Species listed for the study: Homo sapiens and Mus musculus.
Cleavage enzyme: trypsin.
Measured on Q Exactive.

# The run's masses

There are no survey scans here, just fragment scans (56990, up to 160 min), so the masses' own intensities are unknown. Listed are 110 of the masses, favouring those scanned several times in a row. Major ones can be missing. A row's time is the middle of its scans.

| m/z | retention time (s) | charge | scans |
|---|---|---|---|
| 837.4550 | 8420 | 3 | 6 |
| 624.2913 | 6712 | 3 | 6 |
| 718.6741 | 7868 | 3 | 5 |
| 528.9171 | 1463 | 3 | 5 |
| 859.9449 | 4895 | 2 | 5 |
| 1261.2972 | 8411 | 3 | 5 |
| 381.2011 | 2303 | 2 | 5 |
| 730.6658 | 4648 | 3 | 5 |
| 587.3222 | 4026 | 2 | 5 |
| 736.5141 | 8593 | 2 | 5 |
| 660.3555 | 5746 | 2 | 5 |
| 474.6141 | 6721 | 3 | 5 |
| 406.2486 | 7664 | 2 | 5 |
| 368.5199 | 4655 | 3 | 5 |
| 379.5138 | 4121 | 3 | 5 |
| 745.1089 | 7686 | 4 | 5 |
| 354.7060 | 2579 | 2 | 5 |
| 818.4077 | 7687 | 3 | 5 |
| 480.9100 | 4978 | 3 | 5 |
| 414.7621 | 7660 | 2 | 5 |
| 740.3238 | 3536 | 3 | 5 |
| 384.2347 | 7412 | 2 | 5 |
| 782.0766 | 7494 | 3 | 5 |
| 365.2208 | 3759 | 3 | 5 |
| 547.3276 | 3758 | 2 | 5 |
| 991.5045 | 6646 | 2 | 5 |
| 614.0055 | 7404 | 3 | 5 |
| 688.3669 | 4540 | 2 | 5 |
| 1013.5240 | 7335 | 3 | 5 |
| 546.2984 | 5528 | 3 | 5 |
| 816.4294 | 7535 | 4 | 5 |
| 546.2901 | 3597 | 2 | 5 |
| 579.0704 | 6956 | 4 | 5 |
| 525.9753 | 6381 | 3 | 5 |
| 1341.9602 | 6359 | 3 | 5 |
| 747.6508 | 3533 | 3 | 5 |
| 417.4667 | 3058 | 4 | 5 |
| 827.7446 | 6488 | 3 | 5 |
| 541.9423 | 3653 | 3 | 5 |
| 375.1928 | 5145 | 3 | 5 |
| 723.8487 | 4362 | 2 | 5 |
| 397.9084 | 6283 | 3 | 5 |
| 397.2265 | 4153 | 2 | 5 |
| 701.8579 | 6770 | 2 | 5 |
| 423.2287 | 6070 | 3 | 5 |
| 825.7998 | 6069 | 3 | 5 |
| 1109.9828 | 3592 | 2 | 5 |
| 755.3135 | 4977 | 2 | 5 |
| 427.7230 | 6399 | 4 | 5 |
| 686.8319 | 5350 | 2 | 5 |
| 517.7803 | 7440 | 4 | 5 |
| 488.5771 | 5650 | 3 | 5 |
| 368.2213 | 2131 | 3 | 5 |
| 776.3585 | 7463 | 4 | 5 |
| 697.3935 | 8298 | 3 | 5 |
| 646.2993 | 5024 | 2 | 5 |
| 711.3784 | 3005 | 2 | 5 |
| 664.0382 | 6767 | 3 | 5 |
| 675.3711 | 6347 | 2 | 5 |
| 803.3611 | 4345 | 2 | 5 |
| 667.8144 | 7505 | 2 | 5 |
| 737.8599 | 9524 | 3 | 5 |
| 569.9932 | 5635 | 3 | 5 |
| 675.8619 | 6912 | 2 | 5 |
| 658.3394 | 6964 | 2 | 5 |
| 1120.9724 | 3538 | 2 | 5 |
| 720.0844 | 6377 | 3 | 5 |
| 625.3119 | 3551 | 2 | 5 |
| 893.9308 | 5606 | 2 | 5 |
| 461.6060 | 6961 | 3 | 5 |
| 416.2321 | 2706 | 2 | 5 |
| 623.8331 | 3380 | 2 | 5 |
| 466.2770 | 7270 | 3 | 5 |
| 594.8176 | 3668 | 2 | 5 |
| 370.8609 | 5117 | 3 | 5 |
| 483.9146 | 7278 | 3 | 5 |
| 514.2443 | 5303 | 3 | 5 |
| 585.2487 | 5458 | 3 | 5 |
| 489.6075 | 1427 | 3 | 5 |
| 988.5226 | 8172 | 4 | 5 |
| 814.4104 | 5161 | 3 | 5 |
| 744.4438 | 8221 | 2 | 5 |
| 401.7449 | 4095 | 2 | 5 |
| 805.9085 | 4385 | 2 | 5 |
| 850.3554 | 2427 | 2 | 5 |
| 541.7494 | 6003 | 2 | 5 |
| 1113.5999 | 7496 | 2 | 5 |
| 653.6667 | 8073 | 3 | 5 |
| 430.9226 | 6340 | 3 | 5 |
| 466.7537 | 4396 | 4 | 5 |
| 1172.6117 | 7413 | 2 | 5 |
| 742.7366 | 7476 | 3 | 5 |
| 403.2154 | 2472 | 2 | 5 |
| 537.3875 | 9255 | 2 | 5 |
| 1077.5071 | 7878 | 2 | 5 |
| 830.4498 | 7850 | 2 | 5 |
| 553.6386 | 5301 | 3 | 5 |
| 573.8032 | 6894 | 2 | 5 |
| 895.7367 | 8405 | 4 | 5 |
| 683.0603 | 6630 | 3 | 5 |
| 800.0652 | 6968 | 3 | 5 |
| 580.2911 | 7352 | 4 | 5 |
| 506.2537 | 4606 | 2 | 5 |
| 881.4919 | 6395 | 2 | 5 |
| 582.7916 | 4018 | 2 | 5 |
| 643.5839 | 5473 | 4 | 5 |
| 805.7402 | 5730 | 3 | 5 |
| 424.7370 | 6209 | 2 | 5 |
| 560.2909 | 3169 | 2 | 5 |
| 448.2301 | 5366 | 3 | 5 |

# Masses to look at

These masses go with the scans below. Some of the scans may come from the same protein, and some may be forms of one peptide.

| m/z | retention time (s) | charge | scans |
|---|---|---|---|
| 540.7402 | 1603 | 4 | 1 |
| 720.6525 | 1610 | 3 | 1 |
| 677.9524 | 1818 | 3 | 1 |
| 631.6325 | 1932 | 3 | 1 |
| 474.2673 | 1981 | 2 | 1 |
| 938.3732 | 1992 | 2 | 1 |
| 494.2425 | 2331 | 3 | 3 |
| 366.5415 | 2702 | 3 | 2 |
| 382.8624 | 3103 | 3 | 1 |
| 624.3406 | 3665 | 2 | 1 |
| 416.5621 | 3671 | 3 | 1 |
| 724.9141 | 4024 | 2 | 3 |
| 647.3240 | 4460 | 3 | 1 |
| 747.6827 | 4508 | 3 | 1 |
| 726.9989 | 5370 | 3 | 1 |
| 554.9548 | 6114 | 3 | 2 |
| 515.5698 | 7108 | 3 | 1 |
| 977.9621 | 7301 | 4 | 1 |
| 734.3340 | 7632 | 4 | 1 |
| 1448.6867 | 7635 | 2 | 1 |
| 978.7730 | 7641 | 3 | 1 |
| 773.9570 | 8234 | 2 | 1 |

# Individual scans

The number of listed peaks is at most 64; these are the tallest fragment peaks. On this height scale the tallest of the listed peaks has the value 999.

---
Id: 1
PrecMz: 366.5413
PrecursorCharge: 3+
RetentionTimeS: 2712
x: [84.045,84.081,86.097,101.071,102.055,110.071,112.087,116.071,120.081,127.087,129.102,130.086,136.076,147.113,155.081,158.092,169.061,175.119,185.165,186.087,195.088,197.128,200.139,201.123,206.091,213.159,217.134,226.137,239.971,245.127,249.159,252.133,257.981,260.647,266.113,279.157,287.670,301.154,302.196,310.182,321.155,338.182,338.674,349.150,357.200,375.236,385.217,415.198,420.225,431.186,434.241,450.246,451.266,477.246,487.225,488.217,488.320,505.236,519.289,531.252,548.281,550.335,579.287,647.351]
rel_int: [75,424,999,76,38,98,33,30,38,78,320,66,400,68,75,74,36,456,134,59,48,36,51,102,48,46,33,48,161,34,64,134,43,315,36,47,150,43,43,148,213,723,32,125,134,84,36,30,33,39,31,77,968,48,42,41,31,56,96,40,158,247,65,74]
Peptide call: AKQGYVIYR (99%)
Source protein: Large ribosomal subunit protein eL15 (RPL15, P61313)
Identified fragments: 84.045 imm(Q-NH3), 84.081 imm(K-NH3), 86.097 imm(L/I), 101.071 imm(Q), 112.087 imm(R-NH3), 136.076 imm(Y), 158.092 y1-NH3, 175.119 y1, 185.165 internal VI-CO, 186.087 internal QG, 200.139 b2, 213.159 internal VI, 226.137 y3(2+), 321.155 y2-NH3, 338.182 y2, 349.150 internal QGY, 357.200 y5(2+), 385.217 b4, 434.241 y3-NH3, 451.266 y3, 477.246 internal KQGY, 531.252 b5-NH3, 548.281 b5, 550.335 y4, 647.351 b6

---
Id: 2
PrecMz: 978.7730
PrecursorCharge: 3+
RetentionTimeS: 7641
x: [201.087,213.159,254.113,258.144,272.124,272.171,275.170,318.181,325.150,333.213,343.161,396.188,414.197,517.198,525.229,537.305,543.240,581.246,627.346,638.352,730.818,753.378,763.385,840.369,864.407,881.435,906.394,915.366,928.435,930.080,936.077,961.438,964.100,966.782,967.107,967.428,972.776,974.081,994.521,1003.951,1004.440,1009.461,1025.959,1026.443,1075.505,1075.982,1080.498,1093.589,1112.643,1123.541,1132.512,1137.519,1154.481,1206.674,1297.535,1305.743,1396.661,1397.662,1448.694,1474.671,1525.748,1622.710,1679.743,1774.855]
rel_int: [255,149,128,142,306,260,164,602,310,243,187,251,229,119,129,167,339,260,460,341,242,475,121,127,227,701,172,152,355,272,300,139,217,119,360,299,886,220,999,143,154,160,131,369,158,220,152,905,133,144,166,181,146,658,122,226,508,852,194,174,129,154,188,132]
Peptide call: RLLEDGEDFNLGDALDSSNSMQTIQK + a calcium ion in place of two protons (+37.947 Da) (site open) (40%)
Source protein: Keratin, type I cytoskeletal 18 (KRT18, P05783) (or a close relative), if the peptide is right
Identified fragments: 258.144 y2-NH3, 275.170 y2, 627.346 b5, 730.818 y13(2+), 906.394 b16(2+), 928.435 b8, 972.776 p-H2O(3+), 1003.951 y18(2+), 1075.505 b9, 1123.541 y10, 1154.481 y21(2+), 1474.671 b13

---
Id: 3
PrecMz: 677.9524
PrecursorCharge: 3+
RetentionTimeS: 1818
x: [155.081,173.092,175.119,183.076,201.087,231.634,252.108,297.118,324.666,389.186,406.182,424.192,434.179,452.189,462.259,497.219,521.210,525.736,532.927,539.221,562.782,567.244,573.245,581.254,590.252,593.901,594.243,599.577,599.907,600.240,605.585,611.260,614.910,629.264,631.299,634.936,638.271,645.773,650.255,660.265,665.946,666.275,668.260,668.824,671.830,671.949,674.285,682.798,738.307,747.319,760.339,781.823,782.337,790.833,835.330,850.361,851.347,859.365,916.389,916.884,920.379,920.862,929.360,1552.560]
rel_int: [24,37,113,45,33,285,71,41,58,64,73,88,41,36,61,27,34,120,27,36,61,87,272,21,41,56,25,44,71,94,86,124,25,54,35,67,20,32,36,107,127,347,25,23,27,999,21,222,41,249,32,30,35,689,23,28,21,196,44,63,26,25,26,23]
Peptide call: EANHSEGQEGSEEADMRR (99%)
Source protein: Serine/threonine-protein kinase Nek1 (NEK1, Q96PY6)
Identified fragments: 173.092 a2, 175.119 y1, 183.076 b2-H2O, 201.087 b2, 231.634 y3(2+), 252.108 internal NH, 297.118 b3-H2O, 324.666 y5(2+), 389.186 y6(2+), 424.192 a4, 434.179 b4-H2O, 452.189 b4, 462.259 y3, 497.219 y8(2+), 521.210 b5-H2O, 525.736 y9(2+), 539.221 b5, 573.245 y15(3+), 581.254 y10-H2O(2+), 590.252 y10(2+), 611.260 y16(3+), 631.299 y5-NH3, 634.936 y17(3+), 645.773 y11-NH3(2+), 650.255 b6-H2O, 668.260 b6, 671.949 p-H2O(3+), 674.285 y12-NH3(2+), 682.798 y12(2+), 738.307 y13-H2O(2+), 747.319 y13(2+), 760.339 y6-NH3, 781.823 y14-H2O(2+), 790.833 y14(2+), 835.330 b8-H2O, 850.361 y15-H2O(2+), 859.365 y15(2+), 916.389 y16(2+), 916.884 y16(2+) 13C, 920.862 b17-NH3(2+), 929.360 b17(2+), 1552.560 b15-H2O

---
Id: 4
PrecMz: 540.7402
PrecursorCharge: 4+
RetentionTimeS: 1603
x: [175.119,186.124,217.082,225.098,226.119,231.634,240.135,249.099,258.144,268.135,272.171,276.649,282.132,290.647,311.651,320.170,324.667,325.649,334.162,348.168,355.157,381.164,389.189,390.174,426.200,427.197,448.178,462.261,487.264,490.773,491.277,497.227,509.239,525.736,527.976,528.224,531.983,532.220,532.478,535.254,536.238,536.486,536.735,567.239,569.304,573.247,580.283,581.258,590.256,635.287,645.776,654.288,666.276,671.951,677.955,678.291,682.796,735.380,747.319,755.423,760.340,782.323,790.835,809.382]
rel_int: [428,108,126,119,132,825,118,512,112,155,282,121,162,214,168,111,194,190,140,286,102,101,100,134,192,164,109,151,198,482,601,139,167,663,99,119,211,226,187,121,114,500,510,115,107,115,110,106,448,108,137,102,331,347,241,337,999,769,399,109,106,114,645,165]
Compared with scan 3, this peptide measures about 128.10 Da heavier. Shared peaks include scan 3's y6(2+), y8(2+), y9(2+), y10(2+), y12(2+), y13(2+), y14(2+) and y15(3+). Moved by the same mass: scan 3's b4 to 580.283 (b5 here).
Peptide call: KEANHSEGQEGSEEADMRR (99%)
Source protein: Serine/threonine-protein kinase Nek1 (NEK1, Q96PY6)
Identified fragments: 175.119 y1, 217.082 internal SE, 225.098 internal HS, 231.634 y3(2+), 240.135 b2-H2O, 258.144 b2, 282.132 b5-NH3(2+), 290.647 b5(2+), 324.667 y5(2+), 325.649 b6-NH3(2+), 334.162 b6(2+), 389.189 y6(2+), 390.174 b7-NH3(2+), 426.200 b4-NH3, 427.197 b8(2+), 462.261 y3, 497.227 y8(2+), 525.736 y9(2+), 536.238 p-H2O(4+), 536.486 p-NH3(4+), 536.735 p-NH3(4+) 13C, 573.247 y15(3+), 580.283 b5, 581.258 y10-H2O(2+), 590.256 y10(2+), 645.776 y11-NH3(2+), 654.288 y11(2+), 677.955 y18(3+), 678.291 y18(3+) 13C, 682.796 y12(2+), 747.319 y13(2+), 760.340 y6-NH3, 782.323 y14-NH3(2+), 790.835 y14(2+)

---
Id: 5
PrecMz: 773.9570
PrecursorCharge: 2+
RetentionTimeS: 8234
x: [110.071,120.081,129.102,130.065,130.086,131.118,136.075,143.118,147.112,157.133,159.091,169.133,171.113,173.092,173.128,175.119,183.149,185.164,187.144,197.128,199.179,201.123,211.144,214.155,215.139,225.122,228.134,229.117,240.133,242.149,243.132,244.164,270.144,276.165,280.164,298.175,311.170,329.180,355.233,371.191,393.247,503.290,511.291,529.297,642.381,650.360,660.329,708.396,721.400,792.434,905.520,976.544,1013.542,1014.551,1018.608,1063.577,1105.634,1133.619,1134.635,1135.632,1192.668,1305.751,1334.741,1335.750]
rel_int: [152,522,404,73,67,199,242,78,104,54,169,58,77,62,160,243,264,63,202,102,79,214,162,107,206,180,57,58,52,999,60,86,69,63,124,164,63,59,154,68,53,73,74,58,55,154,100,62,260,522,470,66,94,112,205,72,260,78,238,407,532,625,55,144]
Peptide call: IQLSSLIAAFQVTR (90%)
Source protein: Replication factor C subunit 5 (RFC5, P40937)
Identified fragments: 120.081 imm(F), 173.128 internal LS-CO, 175.119 y1, 201.123 internal LS, 214.155 a2, 225.122 b2-NH3, 228.134 internal QV, 242.149 b2, 276.165 y2, 311.170 internal QLS-H2O, 329.180 internal QLS, 355.233 b3, 503.290 y4, 511.291 b5-H2O, 529.297 b5, 642.381 b6, 650.360 y5, 708.396 y13-H2O(2+), 721.400 y6, 792.434 y7, 905.520 y8, 1018.608 y9, 1105.634 y10, 1192.668 y11, 1305.751 y12

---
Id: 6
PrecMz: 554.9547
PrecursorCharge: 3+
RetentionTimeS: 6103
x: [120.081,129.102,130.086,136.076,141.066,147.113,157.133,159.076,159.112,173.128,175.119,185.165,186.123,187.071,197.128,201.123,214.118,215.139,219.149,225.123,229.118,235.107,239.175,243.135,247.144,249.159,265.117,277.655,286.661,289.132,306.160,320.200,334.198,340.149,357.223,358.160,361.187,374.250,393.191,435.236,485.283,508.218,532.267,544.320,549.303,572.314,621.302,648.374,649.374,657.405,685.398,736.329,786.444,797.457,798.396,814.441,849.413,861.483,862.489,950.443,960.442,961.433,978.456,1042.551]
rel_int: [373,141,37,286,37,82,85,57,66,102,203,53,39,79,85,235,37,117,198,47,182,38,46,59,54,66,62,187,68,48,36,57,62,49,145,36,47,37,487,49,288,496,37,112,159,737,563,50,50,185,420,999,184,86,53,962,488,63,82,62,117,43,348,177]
Peptide call: RTVQSLEIDLDSMR (99%)
Source protein: Keratin, type I cytoskeletal 18 (KRT18, P05783) (or a close relative)
Identified fragments: 173.128 internal TV-CO, 175.119 y1, 201.123 internal TV, 215.139 internal LE-CO, 225.123 internal LE-H2O, 229.118 internal ID, 243.135 internal LE, 277.655 b5-H2O(2+), 286.661 b5(2+), 289.132 y2-NH3, 306.160 y2, 334.198 b6-H2O(2+), 340.149 internal EID-H2O, 357.223 b3, 358.160 internal EID, 393.191 y3, 485.283 b4, 508.218 y4, 544.320 a5, 572.314 b5, 621.302 y5, 657.405 a6, 685.398 b6, 736.329 y6, 786.444 a7, 814.441 b7, 849.413 y7, 960.442 y8-H2O, 961.433 y8-NH3, 978.456 y8, 1042.551 b9

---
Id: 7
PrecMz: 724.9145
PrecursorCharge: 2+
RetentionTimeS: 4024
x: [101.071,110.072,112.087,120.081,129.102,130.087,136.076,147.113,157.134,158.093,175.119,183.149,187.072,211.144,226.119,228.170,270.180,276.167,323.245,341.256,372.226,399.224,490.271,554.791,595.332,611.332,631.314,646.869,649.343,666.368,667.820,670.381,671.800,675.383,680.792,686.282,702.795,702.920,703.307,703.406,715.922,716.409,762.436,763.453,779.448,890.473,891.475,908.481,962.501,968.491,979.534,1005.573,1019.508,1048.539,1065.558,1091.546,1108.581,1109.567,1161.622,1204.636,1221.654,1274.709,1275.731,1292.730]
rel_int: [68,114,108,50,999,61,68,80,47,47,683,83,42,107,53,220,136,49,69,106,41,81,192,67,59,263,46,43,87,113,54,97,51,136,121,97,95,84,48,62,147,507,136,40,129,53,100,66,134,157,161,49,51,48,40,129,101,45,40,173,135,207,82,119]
Peptide call: VKLEAEIATYRR (99%)
Source protein: Keratin, type I cytoskeletal 18 (KRT18, P05783) (or a close relative)
Identified fragments: 112.087 imm(R-NH3), 136.076 imm(Y), 158.093 y1-NH3, 175.119 y1, 211.144 b2-NH3, 228.170 b2, 323.245 b3-H2O, 341.256 b3, 490.271 y8(2+), 554.791 y9(2+), 595.332 y4, 611.332 y10(2+), 649.343 y5-NH3, 666.368 y5, 670.381 b6, 675.383 y11(2+), 716.409 p-NH3(2+), 762.436 y6-NH3, 779.448 y6, 890.473 y7-H2O, 891.475 y7-NH3, 908.481 y7, 962.501 y8-NH3, 979.534 y8, 1091.546 y9-NH3, 1108.581 y9, 1204.636 y10-NH3, 1221.654 y10, 1274.709 b11

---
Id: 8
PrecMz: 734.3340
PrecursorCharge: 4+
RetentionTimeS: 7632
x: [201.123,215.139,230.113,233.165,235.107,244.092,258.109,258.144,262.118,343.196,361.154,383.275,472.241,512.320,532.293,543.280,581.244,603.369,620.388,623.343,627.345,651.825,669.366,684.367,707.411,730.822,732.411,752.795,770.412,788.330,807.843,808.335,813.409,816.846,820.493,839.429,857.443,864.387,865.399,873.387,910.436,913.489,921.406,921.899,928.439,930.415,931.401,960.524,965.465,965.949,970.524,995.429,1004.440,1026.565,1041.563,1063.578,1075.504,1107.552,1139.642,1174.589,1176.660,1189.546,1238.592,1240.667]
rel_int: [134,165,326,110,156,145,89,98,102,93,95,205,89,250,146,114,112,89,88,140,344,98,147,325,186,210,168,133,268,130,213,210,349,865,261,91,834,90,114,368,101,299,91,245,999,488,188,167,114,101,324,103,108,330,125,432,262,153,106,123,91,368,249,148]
Peptide call: RLLEDGEDFNLGDALDSSNSMQTIQK, carrying a calcium ion in place of two protons (+37.947 Da) at an undetermined site (40%)
Source protein: Keratin, type I cytoskeletal 18 (KRT18, P05783) (or a close relative), if the peptide is right
Identified fragments: 215.139 internal TI, 230.113 internal QT, 244.092 internal GDA, 258.144 y2-NH3, 262.118 internal FN, 343.196 internal QTI, 361.154 internal MQT, 383.275 b3, 512.320 b4, 627.345 b5, 651.825 b11(2+), 684.367 b6, 730.822 y13(2+), 788.330 y14(2+), 807.843 y15-H2O(2+), 808.335 y15-NH3(2+), 813.409 b7, 816.846 y15(2+), 864.387 y16-H2O(2+), 873.387 y16(2+), 921.406 y17-H2O(2+), 921.899 y17-NH3(2+), 928.439 b8, 930.415 y17(2+), 995.429 y18-NH3(2+), 1075.504 b9, 1189.546 b10

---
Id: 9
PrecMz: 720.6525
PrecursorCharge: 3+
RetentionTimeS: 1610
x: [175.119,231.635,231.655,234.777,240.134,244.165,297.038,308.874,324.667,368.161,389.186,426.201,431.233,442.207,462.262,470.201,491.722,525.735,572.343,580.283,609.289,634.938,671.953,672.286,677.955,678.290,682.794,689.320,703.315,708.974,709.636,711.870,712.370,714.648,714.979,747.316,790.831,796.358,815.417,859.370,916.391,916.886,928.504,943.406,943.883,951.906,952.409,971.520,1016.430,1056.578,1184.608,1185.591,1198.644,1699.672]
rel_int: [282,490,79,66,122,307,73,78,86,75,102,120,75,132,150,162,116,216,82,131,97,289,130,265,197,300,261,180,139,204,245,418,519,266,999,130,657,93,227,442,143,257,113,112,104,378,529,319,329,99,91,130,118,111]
The same neutral mass as scan 4, in a different charge state and at about the same time. Recurring here: scan 4's y3(2+), y5(2+), y6(2+), y9(2+), y12(2+), y13(2+), y14(2+) and y18(3+).
Peptide call: KEANHSEGQEGSEEADMRR (99%)
Source protein: Serine/threonine-protein kinase Nek1 (NEK1, Q96PY6)
Identified fragments: 175.119 y1, 231.635 y3(2+), 240.134 b2-H2O, 324.667 y5(2+), 389.186 y6(2+), 426.201 b4-NH3, 462.262 y3, 525.735 y9(2+), 580.283 b5, 634.938 y17(3+), 677.955 y18(3+), 678.290 y18(3+) 13C, 682.794 y12(2+), 714.648 p-H2O(3+), 714.979 p-NH3(3+), 747.316 y13(2+), 790.831 y14(2+), 796.358 b7, 859.370 y15(2+), 916.391 y16(2+), 916.886 y16(2+) 13C, 943.406 y17-NH3(2+), 951.906 y17(2+), 952.409 y17(2+) 13C, 1016.430 y18(2+)

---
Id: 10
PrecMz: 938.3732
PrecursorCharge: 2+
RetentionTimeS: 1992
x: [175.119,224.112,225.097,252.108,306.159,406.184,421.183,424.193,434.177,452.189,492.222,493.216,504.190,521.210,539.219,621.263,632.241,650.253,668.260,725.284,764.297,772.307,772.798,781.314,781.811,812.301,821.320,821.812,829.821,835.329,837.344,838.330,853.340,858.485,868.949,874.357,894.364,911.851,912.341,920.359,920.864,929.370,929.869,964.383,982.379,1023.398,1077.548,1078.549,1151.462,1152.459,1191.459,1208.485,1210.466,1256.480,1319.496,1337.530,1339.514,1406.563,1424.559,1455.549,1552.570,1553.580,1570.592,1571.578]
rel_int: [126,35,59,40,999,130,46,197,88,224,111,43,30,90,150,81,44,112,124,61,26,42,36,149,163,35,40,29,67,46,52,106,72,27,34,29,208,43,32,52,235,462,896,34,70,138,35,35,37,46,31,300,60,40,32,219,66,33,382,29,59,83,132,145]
Compared with scan 3, this peptide measures about 156.10 Da lighter. Shared peaks include that scan's b4, b5, b6 and y1. Shifted by that mass, divided by the ion's charge: scan 3's y3 to 306.159 (y2 here), y15(2+) to 781.314 (y14(2+) here), y16(2+) to 838.330 (y15(2+) here).
Peptide call: EANHSEGQEGSEEADMR (99%)
Source protein: Serine/threonine-protein kinase Nek1 (NEK1, Q96PY6)
Identified fragments: 175.119 y1, 225.097 internal HS, 252.108 internal NH, 306.159 y2, 421.183 y3, 424.193 a4, 434.177 b4-H2O, 452.189 b4, 492.222 y4, 521.210 b5-H2O, 539.219 b5, 621.263 y5, 650.253 b6-H2O, 668.260 b6, 725.284 b7, 772.307 y14-H2O(2+), 772.798 y14-NH3(2+), 781.314 y14(2+), 781.811 y14(2+) 13C, 829.821 y15-NH3(2+), 835.329 b8-H2O, 837.344 y7, 838.330 y15(2+), 853.340 b8, 894.364 y8, 929.370 p-H2O(2+), 929.869 p-NH3(2+), 964.383 b9-H2O, 982.379 b9, 1023.398 y9, 1151.462 y10, 1152.459 y10 13C, 1191.459 y11-NH3, 1208.485 y11, 1319.496 y12-H2O, 1337.530 y12, 1406.563 y13-H2O, 1424.559 y13, 1455.549 b14, 1552.570 b15-H2O, 1553.580 b15-NH3, 1570.592 b15

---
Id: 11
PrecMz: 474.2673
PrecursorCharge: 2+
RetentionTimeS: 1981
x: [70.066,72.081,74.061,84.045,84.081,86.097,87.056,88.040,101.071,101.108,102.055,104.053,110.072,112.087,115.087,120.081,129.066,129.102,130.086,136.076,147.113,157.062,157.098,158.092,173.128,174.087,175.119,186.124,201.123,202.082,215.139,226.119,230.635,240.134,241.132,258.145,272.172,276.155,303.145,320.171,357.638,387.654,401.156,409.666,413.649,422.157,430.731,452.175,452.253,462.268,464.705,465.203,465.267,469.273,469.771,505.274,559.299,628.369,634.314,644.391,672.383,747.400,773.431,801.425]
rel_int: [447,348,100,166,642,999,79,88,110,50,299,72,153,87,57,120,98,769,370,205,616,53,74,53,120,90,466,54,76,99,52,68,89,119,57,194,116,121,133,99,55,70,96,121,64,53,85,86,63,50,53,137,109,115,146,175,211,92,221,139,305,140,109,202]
Peptide call: YRPAALEK (95%)
Source protein: Ubiquitin carboxyl-terminal hydrolase 34 (USP34, Q70CQ2)
Identified fragments: 70.066 imm(P), 84.045 imm(E-H2O), 84.081 imm(K-NH3), 86.097 imm(L/I), 101.108 imm(K), 102.055 imm(E), 112.087 imm(R-NH3), 129.102 y1-H2O, 130.086 y1-NH3, 136.076 imm(Y), 147.113 y1, 240.134 internal PAA, 258.145 y2-H2O, 276.155 y2, 303.145 b2-NH3, 320.171 b2, 465.267 p-H2O(2+), 559.299 b5, 628.369 y6, 644.391 a6, 672.383 b6, 773.431 a7, 801.425 b7

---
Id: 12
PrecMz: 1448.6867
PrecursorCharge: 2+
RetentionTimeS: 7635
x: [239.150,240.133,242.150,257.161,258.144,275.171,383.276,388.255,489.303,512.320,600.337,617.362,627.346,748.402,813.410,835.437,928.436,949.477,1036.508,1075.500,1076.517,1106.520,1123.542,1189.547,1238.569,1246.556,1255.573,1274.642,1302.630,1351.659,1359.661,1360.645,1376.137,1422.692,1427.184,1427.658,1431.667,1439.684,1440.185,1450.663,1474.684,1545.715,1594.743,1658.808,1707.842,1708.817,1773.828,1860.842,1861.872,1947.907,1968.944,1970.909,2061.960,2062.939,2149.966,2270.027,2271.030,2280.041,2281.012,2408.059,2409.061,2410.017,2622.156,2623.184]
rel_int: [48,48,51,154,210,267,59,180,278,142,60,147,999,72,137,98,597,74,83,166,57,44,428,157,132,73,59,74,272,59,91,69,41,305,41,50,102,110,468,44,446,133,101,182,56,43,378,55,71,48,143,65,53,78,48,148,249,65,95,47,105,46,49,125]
Peptide call: RLLEDGEDFNLGDALDSSNSMQTIQK (99%)
Source protein: Keratin, type I cytoskeletal 18 (KRT18, P05783) (or a close relative)
Identified fragments: 242.150 internal IQ, 257.161 y2-H2O, 258.144 y2-NH3, 275.171 y2, 383.276 b3, 388.255 y3, 489.303 y4, 512.320 b4, 600.337 y5-NH3, 617.362 y5, 627.346 b5, 748.402 y6, 813.410 b7, 835.437 y7, 928.436 b8, 949.477 y8, 1036.508 y9, 1075.500 b9, 1106.520 y10-NH3, 1123.542 y10, 1189.547 b10, 1238.569 y11, 1246.556 b23-NH3(2+), 1274.642 a11, 1302.630 b11, 1351.659 y12, 1359.661 b12, 1422.692 y13, 1439.684 p-H2O(2+), 1440.185 p-NH3(2+), 1474.684 b13, 1545.715 b14, 1594.743 y15, 1658.808 b15, 1773.828 b16, 1947.907 b18, 1968.944 y18, 2270.027 y21, 2271.030 y21 13C, 2408.059 b22, 2409.061 b22 13C

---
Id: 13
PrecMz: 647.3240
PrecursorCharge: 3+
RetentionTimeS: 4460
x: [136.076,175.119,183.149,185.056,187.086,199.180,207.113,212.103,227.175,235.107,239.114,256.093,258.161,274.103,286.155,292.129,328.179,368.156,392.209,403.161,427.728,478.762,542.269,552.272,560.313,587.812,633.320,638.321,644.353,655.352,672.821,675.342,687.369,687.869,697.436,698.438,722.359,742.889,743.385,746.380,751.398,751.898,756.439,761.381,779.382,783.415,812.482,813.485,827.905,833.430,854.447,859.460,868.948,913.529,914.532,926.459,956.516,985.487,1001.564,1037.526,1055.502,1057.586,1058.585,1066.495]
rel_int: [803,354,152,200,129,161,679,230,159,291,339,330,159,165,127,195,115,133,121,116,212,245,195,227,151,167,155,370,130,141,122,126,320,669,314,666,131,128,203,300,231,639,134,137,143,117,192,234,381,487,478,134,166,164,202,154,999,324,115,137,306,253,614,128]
Peptide call: VWPNVEADGSEPTKTPGR (90%)
Source protein: Phosphatidylinositol 3-kinase catalytic subunit type 3 (PIK3C3, Q8NEB9)
Identified fragments: 175.119 y1, 207.113 y4-NH3(2+), 258.161 a2, 286.155 b2, 552.272 y16(3+), 672.821 y13(2+), 722.359 y14(2+), 756.439 y7, 779.382 y15(2+), 827.905 y16(2+)

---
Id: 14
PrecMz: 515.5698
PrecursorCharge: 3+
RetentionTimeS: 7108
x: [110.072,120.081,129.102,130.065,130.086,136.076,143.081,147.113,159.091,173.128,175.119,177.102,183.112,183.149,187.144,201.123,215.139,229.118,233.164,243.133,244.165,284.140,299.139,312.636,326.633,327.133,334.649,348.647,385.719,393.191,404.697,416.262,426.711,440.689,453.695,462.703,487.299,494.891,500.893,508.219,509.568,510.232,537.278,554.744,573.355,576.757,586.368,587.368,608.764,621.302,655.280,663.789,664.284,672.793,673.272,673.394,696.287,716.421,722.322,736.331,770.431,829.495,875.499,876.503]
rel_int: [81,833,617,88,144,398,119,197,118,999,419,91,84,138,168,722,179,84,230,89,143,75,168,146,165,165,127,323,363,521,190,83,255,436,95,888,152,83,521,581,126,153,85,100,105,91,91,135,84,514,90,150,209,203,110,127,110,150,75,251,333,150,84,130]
Relative to scan 6, the neutral mass is about 118.15 Da lighter. Shared peaks include scan 6's y1, y3, y4, y5 and y6. Shifted by that mass: that scan's b7 to 696.287 (b6 here).
Peptide call: TVQSLEIDLDSMR plus a calcium ion in place of two protons (+37.947 Da), site not determined (90%)
Source protein: Keratin, type I cytoskeletal 18 (KRT18, P05783) (or a close relative)
Identified fragments: 173.128 a2, 175.119 y1, 183.112 b2-H2O, 201.123 b2, 393.191 y3, 508.219 y4, 509.568 p-H2O(3+), 608.764 y10(2+), 621.302 y5, 663.789 y11-H2O(2+), 664.284 y11-NH3(2+), 672.793 y11(2+), 696.287 b6, 722.322 y12(2+), 736.331 y6

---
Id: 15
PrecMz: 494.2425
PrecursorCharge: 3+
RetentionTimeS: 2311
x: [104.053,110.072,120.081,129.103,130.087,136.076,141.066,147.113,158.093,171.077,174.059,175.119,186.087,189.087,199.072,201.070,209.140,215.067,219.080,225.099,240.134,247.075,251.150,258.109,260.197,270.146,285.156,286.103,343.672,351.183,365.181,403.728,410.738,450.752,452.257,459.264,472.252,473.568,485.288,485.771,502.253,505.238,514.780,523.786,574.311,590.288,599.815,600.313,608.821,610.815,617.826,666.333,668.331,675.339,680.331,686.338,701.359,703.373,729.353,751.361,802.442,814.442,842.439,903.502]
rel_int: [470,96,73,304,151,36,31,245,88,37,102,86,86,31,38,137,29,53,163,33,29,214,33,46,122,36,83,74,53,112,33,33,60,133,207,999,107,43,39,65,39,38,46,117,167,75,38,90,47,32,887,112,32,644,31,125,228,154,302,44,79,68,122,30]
Peptide call: no confident match

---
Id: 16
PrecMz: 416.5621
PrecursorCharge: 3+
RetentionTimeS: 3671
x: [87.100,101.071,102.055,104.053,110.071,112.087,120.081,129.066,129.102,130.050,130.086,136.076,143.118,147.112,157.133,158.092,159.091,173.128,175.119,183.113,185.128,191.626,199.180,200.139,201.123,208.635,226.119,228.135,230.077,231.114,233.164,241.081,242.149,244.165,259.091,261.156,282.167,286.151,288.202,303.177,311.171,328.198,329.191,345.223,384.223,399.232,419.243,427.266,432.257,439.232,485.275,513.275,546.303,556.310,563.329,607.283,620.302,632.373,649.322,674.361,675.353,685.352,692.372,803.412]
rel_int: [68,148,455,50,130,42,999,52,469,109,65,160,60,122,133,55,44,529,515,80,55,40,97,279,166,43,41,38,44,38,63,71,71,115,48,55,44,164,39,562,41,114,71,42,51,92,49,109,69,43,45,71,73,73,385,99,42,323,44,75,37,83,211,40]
Peptide call: AKQVEEFLQR (99%)
Source protein: Serine/threonine-protein kinase Nek1 (NEK1, Q96PY6)
Identified fragments: 101.071 imm(Q), 102.055 imm(E), 112.087 imm(R-NH3), 120.081 imm(F), 158.092 y1-NH3, 175.119 y1, 183.113 b2-NH3, 200.139 b2, 208.635 y3(2+), 228.135 internal QV, 241.081 internal EE-H2O, 242.149 internal LQ, 259.091 internal EE, 282.167 y4(2+), 286.151 y2-NH3, 303.177 y2, 311.171 b3-NH3, 328.198 b3, 399.232 y3-NH3, 427.266 b4, 485.275 internal KQVE, 546.303 y4-NH3, 556.310 b5, 563.329 y4, 674.361 y5-H2O, 685.352 b6, 692.372 y5

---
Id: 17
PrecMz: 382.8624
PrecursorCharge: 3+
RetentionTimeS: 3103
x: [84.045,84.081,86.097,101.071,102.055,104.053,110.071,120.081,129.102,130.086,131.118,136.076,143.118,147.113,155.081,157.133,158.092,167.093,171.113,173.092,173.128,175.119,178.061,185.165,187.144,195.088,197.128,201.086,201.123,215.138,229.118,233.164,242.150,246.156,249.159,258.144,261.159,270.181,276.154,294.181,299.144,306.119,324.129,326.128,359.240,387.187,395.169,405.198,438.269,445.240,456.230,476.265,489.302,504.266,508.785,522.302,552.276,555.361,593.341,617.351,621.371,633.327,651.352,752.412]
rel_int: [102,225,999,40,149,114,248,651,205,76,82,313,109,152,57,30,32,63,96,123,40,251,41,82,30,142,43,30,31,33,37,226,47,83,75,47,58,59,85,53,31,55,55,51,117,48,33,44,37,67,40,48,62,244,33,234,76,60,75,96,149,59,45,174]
Peptide call: AEGHMVYLAR (99%)
Source protein: Serine/threonine-protein kinase Nek1 (NEK1, Q96PY6)
Identified fragments: 84.045 imm(E-H2O), 86.097 imm(L/I), 102.055 imm(E), 104.053 imm(M), 110.071 imm(H), 136.076 imm(Y), 158.092 y1-NH3, 167.093 internal GH-CO, 173.092 a2, 175.119 y1, 195.088 internal GH, 201.086 b2, 246.156 y2, 306.119 internal EGH-H2O, 324.129 internal EGH, 326.128 internal GHM, 359.240 y3, 395.169 b4, 445.240 y7(2+), 522.302 y4, 621.371 y5, 752.412 y6

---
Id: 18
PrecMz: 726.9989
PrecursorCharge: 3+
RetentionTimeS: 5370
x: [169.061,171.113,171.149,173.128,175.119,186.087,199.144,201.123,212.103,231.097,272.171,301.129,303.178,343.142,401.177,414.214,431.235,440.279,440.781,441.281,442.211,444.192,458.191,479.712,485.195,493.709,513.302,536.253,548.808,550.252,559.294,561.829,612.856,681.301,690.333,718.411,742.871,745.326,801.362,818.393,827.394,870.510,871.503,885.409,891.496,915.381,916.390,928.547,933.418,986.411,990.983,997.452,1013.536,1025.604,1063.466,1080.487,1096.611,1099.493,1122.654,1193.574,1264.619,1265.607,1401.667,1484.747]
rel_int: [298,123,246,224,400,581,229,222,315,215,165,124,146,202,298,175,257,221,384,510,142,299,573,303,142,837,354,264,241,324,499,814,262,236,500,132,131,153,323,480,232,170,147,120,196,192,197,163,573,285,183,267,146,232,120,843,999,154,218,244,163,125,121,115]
Peptide call: GQYEHYHAIFDQMQQQR (99%)
Source protein: Serine/threonine-protein kinase Nek1 (NEK1, Q96PY6)
Identified fragments: 169.061 b2-NH3, 175.119 y1, 186.087 b2, 301.129 internal HY, 303.178 y2, 431.235 y3, 458.191 b7(2+), 485.195 b8-NH3(2+), 493.709 b8(2+), 550.252 b9(2+), 559.294 y4, 681.301 b11(2+), 690.333 y5, 745.326 b12(2+), 801.362 y6-NH3, 818.393 y6, 915.381 b7, 916.390 y7-NH3, 933.418 y7, 986.411 b8, 997.452 y15(2+), 1063.466 y8-NH3, 1080.487 y8, 1099.493 b9, 1193.574 y9, 1264.619 y10, 1401.667 y11

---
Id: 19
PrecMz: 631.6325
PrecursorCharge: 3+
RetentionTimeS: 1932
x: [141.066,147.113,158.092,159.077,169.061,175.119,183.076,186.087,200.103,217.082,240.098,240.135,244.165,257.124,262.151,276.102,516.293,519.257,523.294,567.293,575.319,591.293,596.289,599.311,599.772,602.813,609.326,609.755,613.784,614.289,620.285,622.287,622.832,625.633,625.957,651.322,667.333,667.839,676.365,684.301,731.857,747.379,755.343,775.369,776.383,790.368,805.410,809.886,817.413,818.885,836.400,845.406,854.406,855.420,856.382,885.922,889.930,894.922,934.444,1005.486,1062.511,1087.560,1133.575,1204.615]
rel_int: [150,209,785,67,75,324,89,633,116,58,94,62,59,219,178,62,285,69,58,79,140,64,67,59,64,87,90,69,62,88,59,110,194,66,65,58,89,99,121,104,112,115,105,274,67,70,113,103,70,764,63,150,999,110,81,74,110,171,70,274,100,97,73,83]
Peptide call: NAASSEEAKAEETGGGKEK (99%)
Source protein: Homeobox protein cut-like 1 (CUX1, P39880)
Identified fragments: 141.066 internal AS-H2O, 147.113 y1, 158.092 a2, 159.077 internal AS, 169.061 b2-NH3, 186.087 b2, 217.082 internal SE, 240.098 b3-NH3, 257.124 b3, 567.293 y11(2+), 575.319 y6, 602.813 y12(2+), 625.633 p-H2O(3+), 625.957 p-NH3(3+), 667.333 y13(2+), 667.839 y13(2+) 13C, 676.365 y7, 731.857 y14(2+), 775.369 y15(2+), 805.410 y8, 809.886 y16-H2O(2+), 818.885 y16(2+), 845.406 y17-H2O(2+), 854.406 y17(2+), 889.930 y18(2+), 934.444 y9, 1005.486 y10, 1133.575 y11, 1204.615 y12

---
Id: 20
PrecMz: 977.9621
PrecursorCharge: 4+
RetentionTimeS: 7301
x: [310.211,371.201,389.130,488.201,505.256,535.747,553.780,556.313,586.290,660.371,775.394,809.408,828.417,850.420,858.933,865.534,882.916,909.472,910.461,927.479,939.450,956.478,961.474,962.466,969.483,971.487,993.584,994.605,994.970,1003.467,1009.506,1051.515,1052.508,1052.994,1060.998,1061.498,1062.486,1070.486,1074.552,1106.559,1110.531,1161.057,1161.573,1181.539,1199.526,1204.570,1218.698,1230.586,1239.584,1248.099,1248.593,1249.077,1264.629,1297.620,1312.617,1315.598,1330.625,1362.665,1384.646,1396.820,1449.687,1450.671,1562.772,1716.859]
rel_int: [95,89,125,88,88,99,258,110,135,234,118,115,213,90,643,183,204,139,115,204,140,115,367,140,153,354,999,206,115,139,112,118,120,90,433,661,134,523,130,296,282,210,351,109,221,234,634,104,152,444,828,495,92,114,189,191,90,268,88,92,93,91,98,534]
Peptide call: ITIQENEVSEDGVSSTVDQLSDIHIEPGTNDSQHSK (99%)
Source protein: Serine/threonine-protein kinase Nek1 (NEK1, Q96PY6)
Identified fragments: 310.211 b3-H2O, 371.201 y3, 389.130 internal SEDG, 535.747 y10(2+), 586.290 y5, 828.417 b7, 882.916 y16(2+), 909.472 b8-H2O, 910.461 b8-NH3, 927.479 b8, 939.450 y17(2+), 994.970 y18-NH3(2+), 1003.467 y18(2+), 1060.998 y19(2+), 1061.498 y19(2+) 13C, 1070.486 y10, 1110.531 y20(2+), 1161.057 y21(2+), 1181.539 y11-H2O, 1199.526 y11, 1204.570 y22(2+), 1239.584 y23-NH3(2+), 1248.099 y23(2+), 1248.593 y23(2+) 13C, 1297.620 y24(2+), 1312.617 y12, 1315.598 b12, 1449.687 y13, 1562.772 y14

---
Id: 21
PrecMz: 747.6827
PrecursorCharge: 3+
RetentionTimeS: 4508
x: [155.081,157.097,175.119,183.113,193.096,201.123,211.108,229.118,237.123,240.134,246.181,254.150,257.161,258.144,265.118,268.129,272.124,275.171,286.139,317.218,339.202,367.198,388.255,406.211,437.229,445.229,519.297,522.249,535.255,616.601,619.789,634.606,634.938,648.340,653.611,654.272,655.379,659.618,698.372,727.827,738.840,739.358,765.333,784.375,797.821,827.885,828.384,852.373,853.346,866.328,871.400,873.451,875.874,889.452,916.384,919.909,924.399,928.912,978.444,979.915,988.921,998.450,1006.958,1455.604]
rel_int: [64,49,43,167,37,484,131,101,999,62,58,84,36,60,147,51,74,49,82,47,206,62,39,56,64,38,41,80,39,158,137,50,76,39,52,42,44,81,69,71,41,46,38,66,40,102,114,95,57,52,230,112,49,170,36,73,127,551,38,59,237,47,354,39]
Peptide call: EVGVDSSLTDTRETSEEMQK (90%)
Source protein: Serine/threonine-protein kinase Nek1 (NEK1, Q96PY6)
Identified fragments: 157.097 internal VG, 201.123 a2, 211.108 b2-H2O, 229.118 b2, 257.161 y2-H2O, 258.144 a3, 268.129 y4(2+), 272.124 internal GVD, 275.171 y2, 286.139 b3, 367.198 b4-H2O, 406.211 y3, 535.255 y4, 619.789 y10(2+), 727.827 y12(2+), 784.375 y13(2+), 827.885 y14(2+), 828.384 y14(2+) 13C, 852.373 y7, 871.400 y15(2+), 919.909 y16-H2O(2+), 928.912 y16(2+), 978.444 y17(2+), 998.450 y18-NH3(2+), 1006.958 y18(2+)

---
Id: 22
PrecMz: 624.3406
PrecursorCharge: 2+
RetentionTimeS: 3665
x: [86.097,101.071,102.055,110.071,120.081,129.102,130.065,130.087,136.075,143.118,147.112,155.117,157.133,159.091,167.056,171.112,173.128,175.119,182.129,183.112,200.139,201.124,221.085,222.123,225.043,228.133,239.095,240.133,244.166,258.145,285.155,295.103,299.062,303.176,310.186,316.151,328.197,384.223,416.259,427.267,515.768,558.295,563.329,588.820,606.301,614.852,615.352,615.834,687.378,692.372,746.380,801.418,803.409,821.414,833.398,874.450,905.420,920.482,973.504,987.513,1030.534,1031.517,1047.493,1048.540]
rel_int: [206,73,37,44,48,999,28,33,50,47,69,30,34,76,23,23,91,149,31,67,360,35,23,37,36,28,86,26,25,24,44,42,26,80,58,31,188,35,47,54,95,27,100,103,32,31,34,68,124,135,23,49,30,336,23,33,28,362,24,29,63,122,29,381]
The same neutral mass as scan 16, in a different charge state and at about the same time. Recurring here: that scan's b2, b3, b4, y1, y2, y4 and y5.
Peptide call: AKQVEEFLQR (99%)
Source protein: Serine/threonine-protein kinase Nek1 (NEK1, Q96PY6)
Identified fragments: 86.097 imm(L/I), 101.071 imm(Q), 102.055 imm(E), 120.081 imm(F), 175.119 y1, 182.129 b2-H2O, 183.112 b2-NH3, 200.139 b2, 228.133 internal QV, 303.176 y2, 310.186 b3-H2O, 328.197 b3, 416.259 y3, 427.267 b4, 515.768 y8-H2O(2+), 563.329 y4, 588.820 y9(2+), 692.372 y5, 803.409 y6-H2O, 821.414 y6, 920.482 y7, 1030.534 y8-H2O, 1031.517 y8-NH3, 1048.540 y8

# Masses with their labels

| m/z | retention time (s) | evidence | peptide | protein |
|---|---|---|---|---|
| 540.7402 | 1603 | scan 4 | KEANHSEGQEGSEEADMRR | NEK1 |
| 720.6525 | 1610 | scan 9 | KEANHSEGQEGSEEADMRR | NEK1 |
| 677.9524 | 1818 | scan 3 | EANHSEGQEGSEEADMRR | NEK1 |
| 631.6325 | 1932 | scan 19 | NAASSEEAKAEETGGGKEK | CUX1 |
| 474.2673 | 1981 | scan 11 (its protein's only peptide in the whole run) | YRPAALEK | USP34 (rests on one peptide) |
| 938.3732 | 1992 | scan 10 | EANHSEGQEGSEEADMR | NEK1 |
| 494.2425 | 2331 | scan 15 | no label | - |
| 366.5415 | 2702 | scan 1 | AKQGYVIYR | RPL15 |
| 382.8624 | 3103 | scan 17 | AEGHMVYLAR | NEK1 |
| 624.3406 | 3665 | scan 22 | AKQVEEFLQR | NEK1 |
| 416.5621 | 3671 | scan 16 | AKQVEEFLQR | NEK1 |
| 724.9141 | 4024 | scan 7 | VKLEAEIATYRR | KRT18 (or a close relative) |
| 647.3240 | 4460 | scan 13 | VWPNVEADGSEPTKTPGR | PIK3C3 |
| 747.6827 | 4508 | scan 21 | EVGVDSSLTDTRETSEEMQK | NEK1 |
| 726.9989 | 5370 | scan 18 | GQYEHYHAIFDQMQQQR | NEK1 |
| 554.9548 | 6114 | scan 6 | RTVQSLEIDLDSMR | KRT18 (or a close relative) |
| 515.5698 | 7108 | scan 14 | TVQSLEIDLDSMR with a calcium ion in place of two protons (+37.947 Da) (unlocalised) | KRT18 (or a close relative) |
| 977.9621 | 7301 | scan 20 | ITIQENEVSEDGVSSTVDQLSDIHIEPGTNDSQHSK | NEK1 |
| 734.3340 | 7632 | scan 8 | RLLEDGEDFNLGDALDSSNSMQTIQK with a calcium ion in place of two protons (+37.947 Da) (unlocalised) (only a guess) | KRT18 (or a close relative), if the peptide is right |
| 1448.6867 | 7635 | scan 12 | RLLEDGEDFNLGDALDSSNSMQTIQK | KRT18 (or a close relative) |
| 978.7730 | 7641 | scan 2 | RLLEDGEDFNLGDALDSSNSMQTIQK and a calcium ion in place of two protons (+37.947 Da), position not fixed by the fragments (only a guess) | KRT18 (or a close relative), if the peptide is right |
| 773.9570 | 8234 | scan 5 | IQLSSLIAAFQVTR | RFC5 |

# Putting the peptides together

- Scans 3, 4, 9, 10, 16, 17, 18, 20, 21 and 22: 8 peptides of Serine/threonine-protein kinase Nek1 (NEK1, Q96PY6). These scans cover residues 441-457, 531-540, 551-560, 584-602, 682-701 and 939-974 of its 1258 residues.
- Scans 6, 7, 12 and 14: 4 peptides of Keratin, type I cytoskeletal 18 (KRT18, P05783). These scans cover residues 301-314 and 371-407 of its 430 residues. Scans 2 and 8 may belong here too.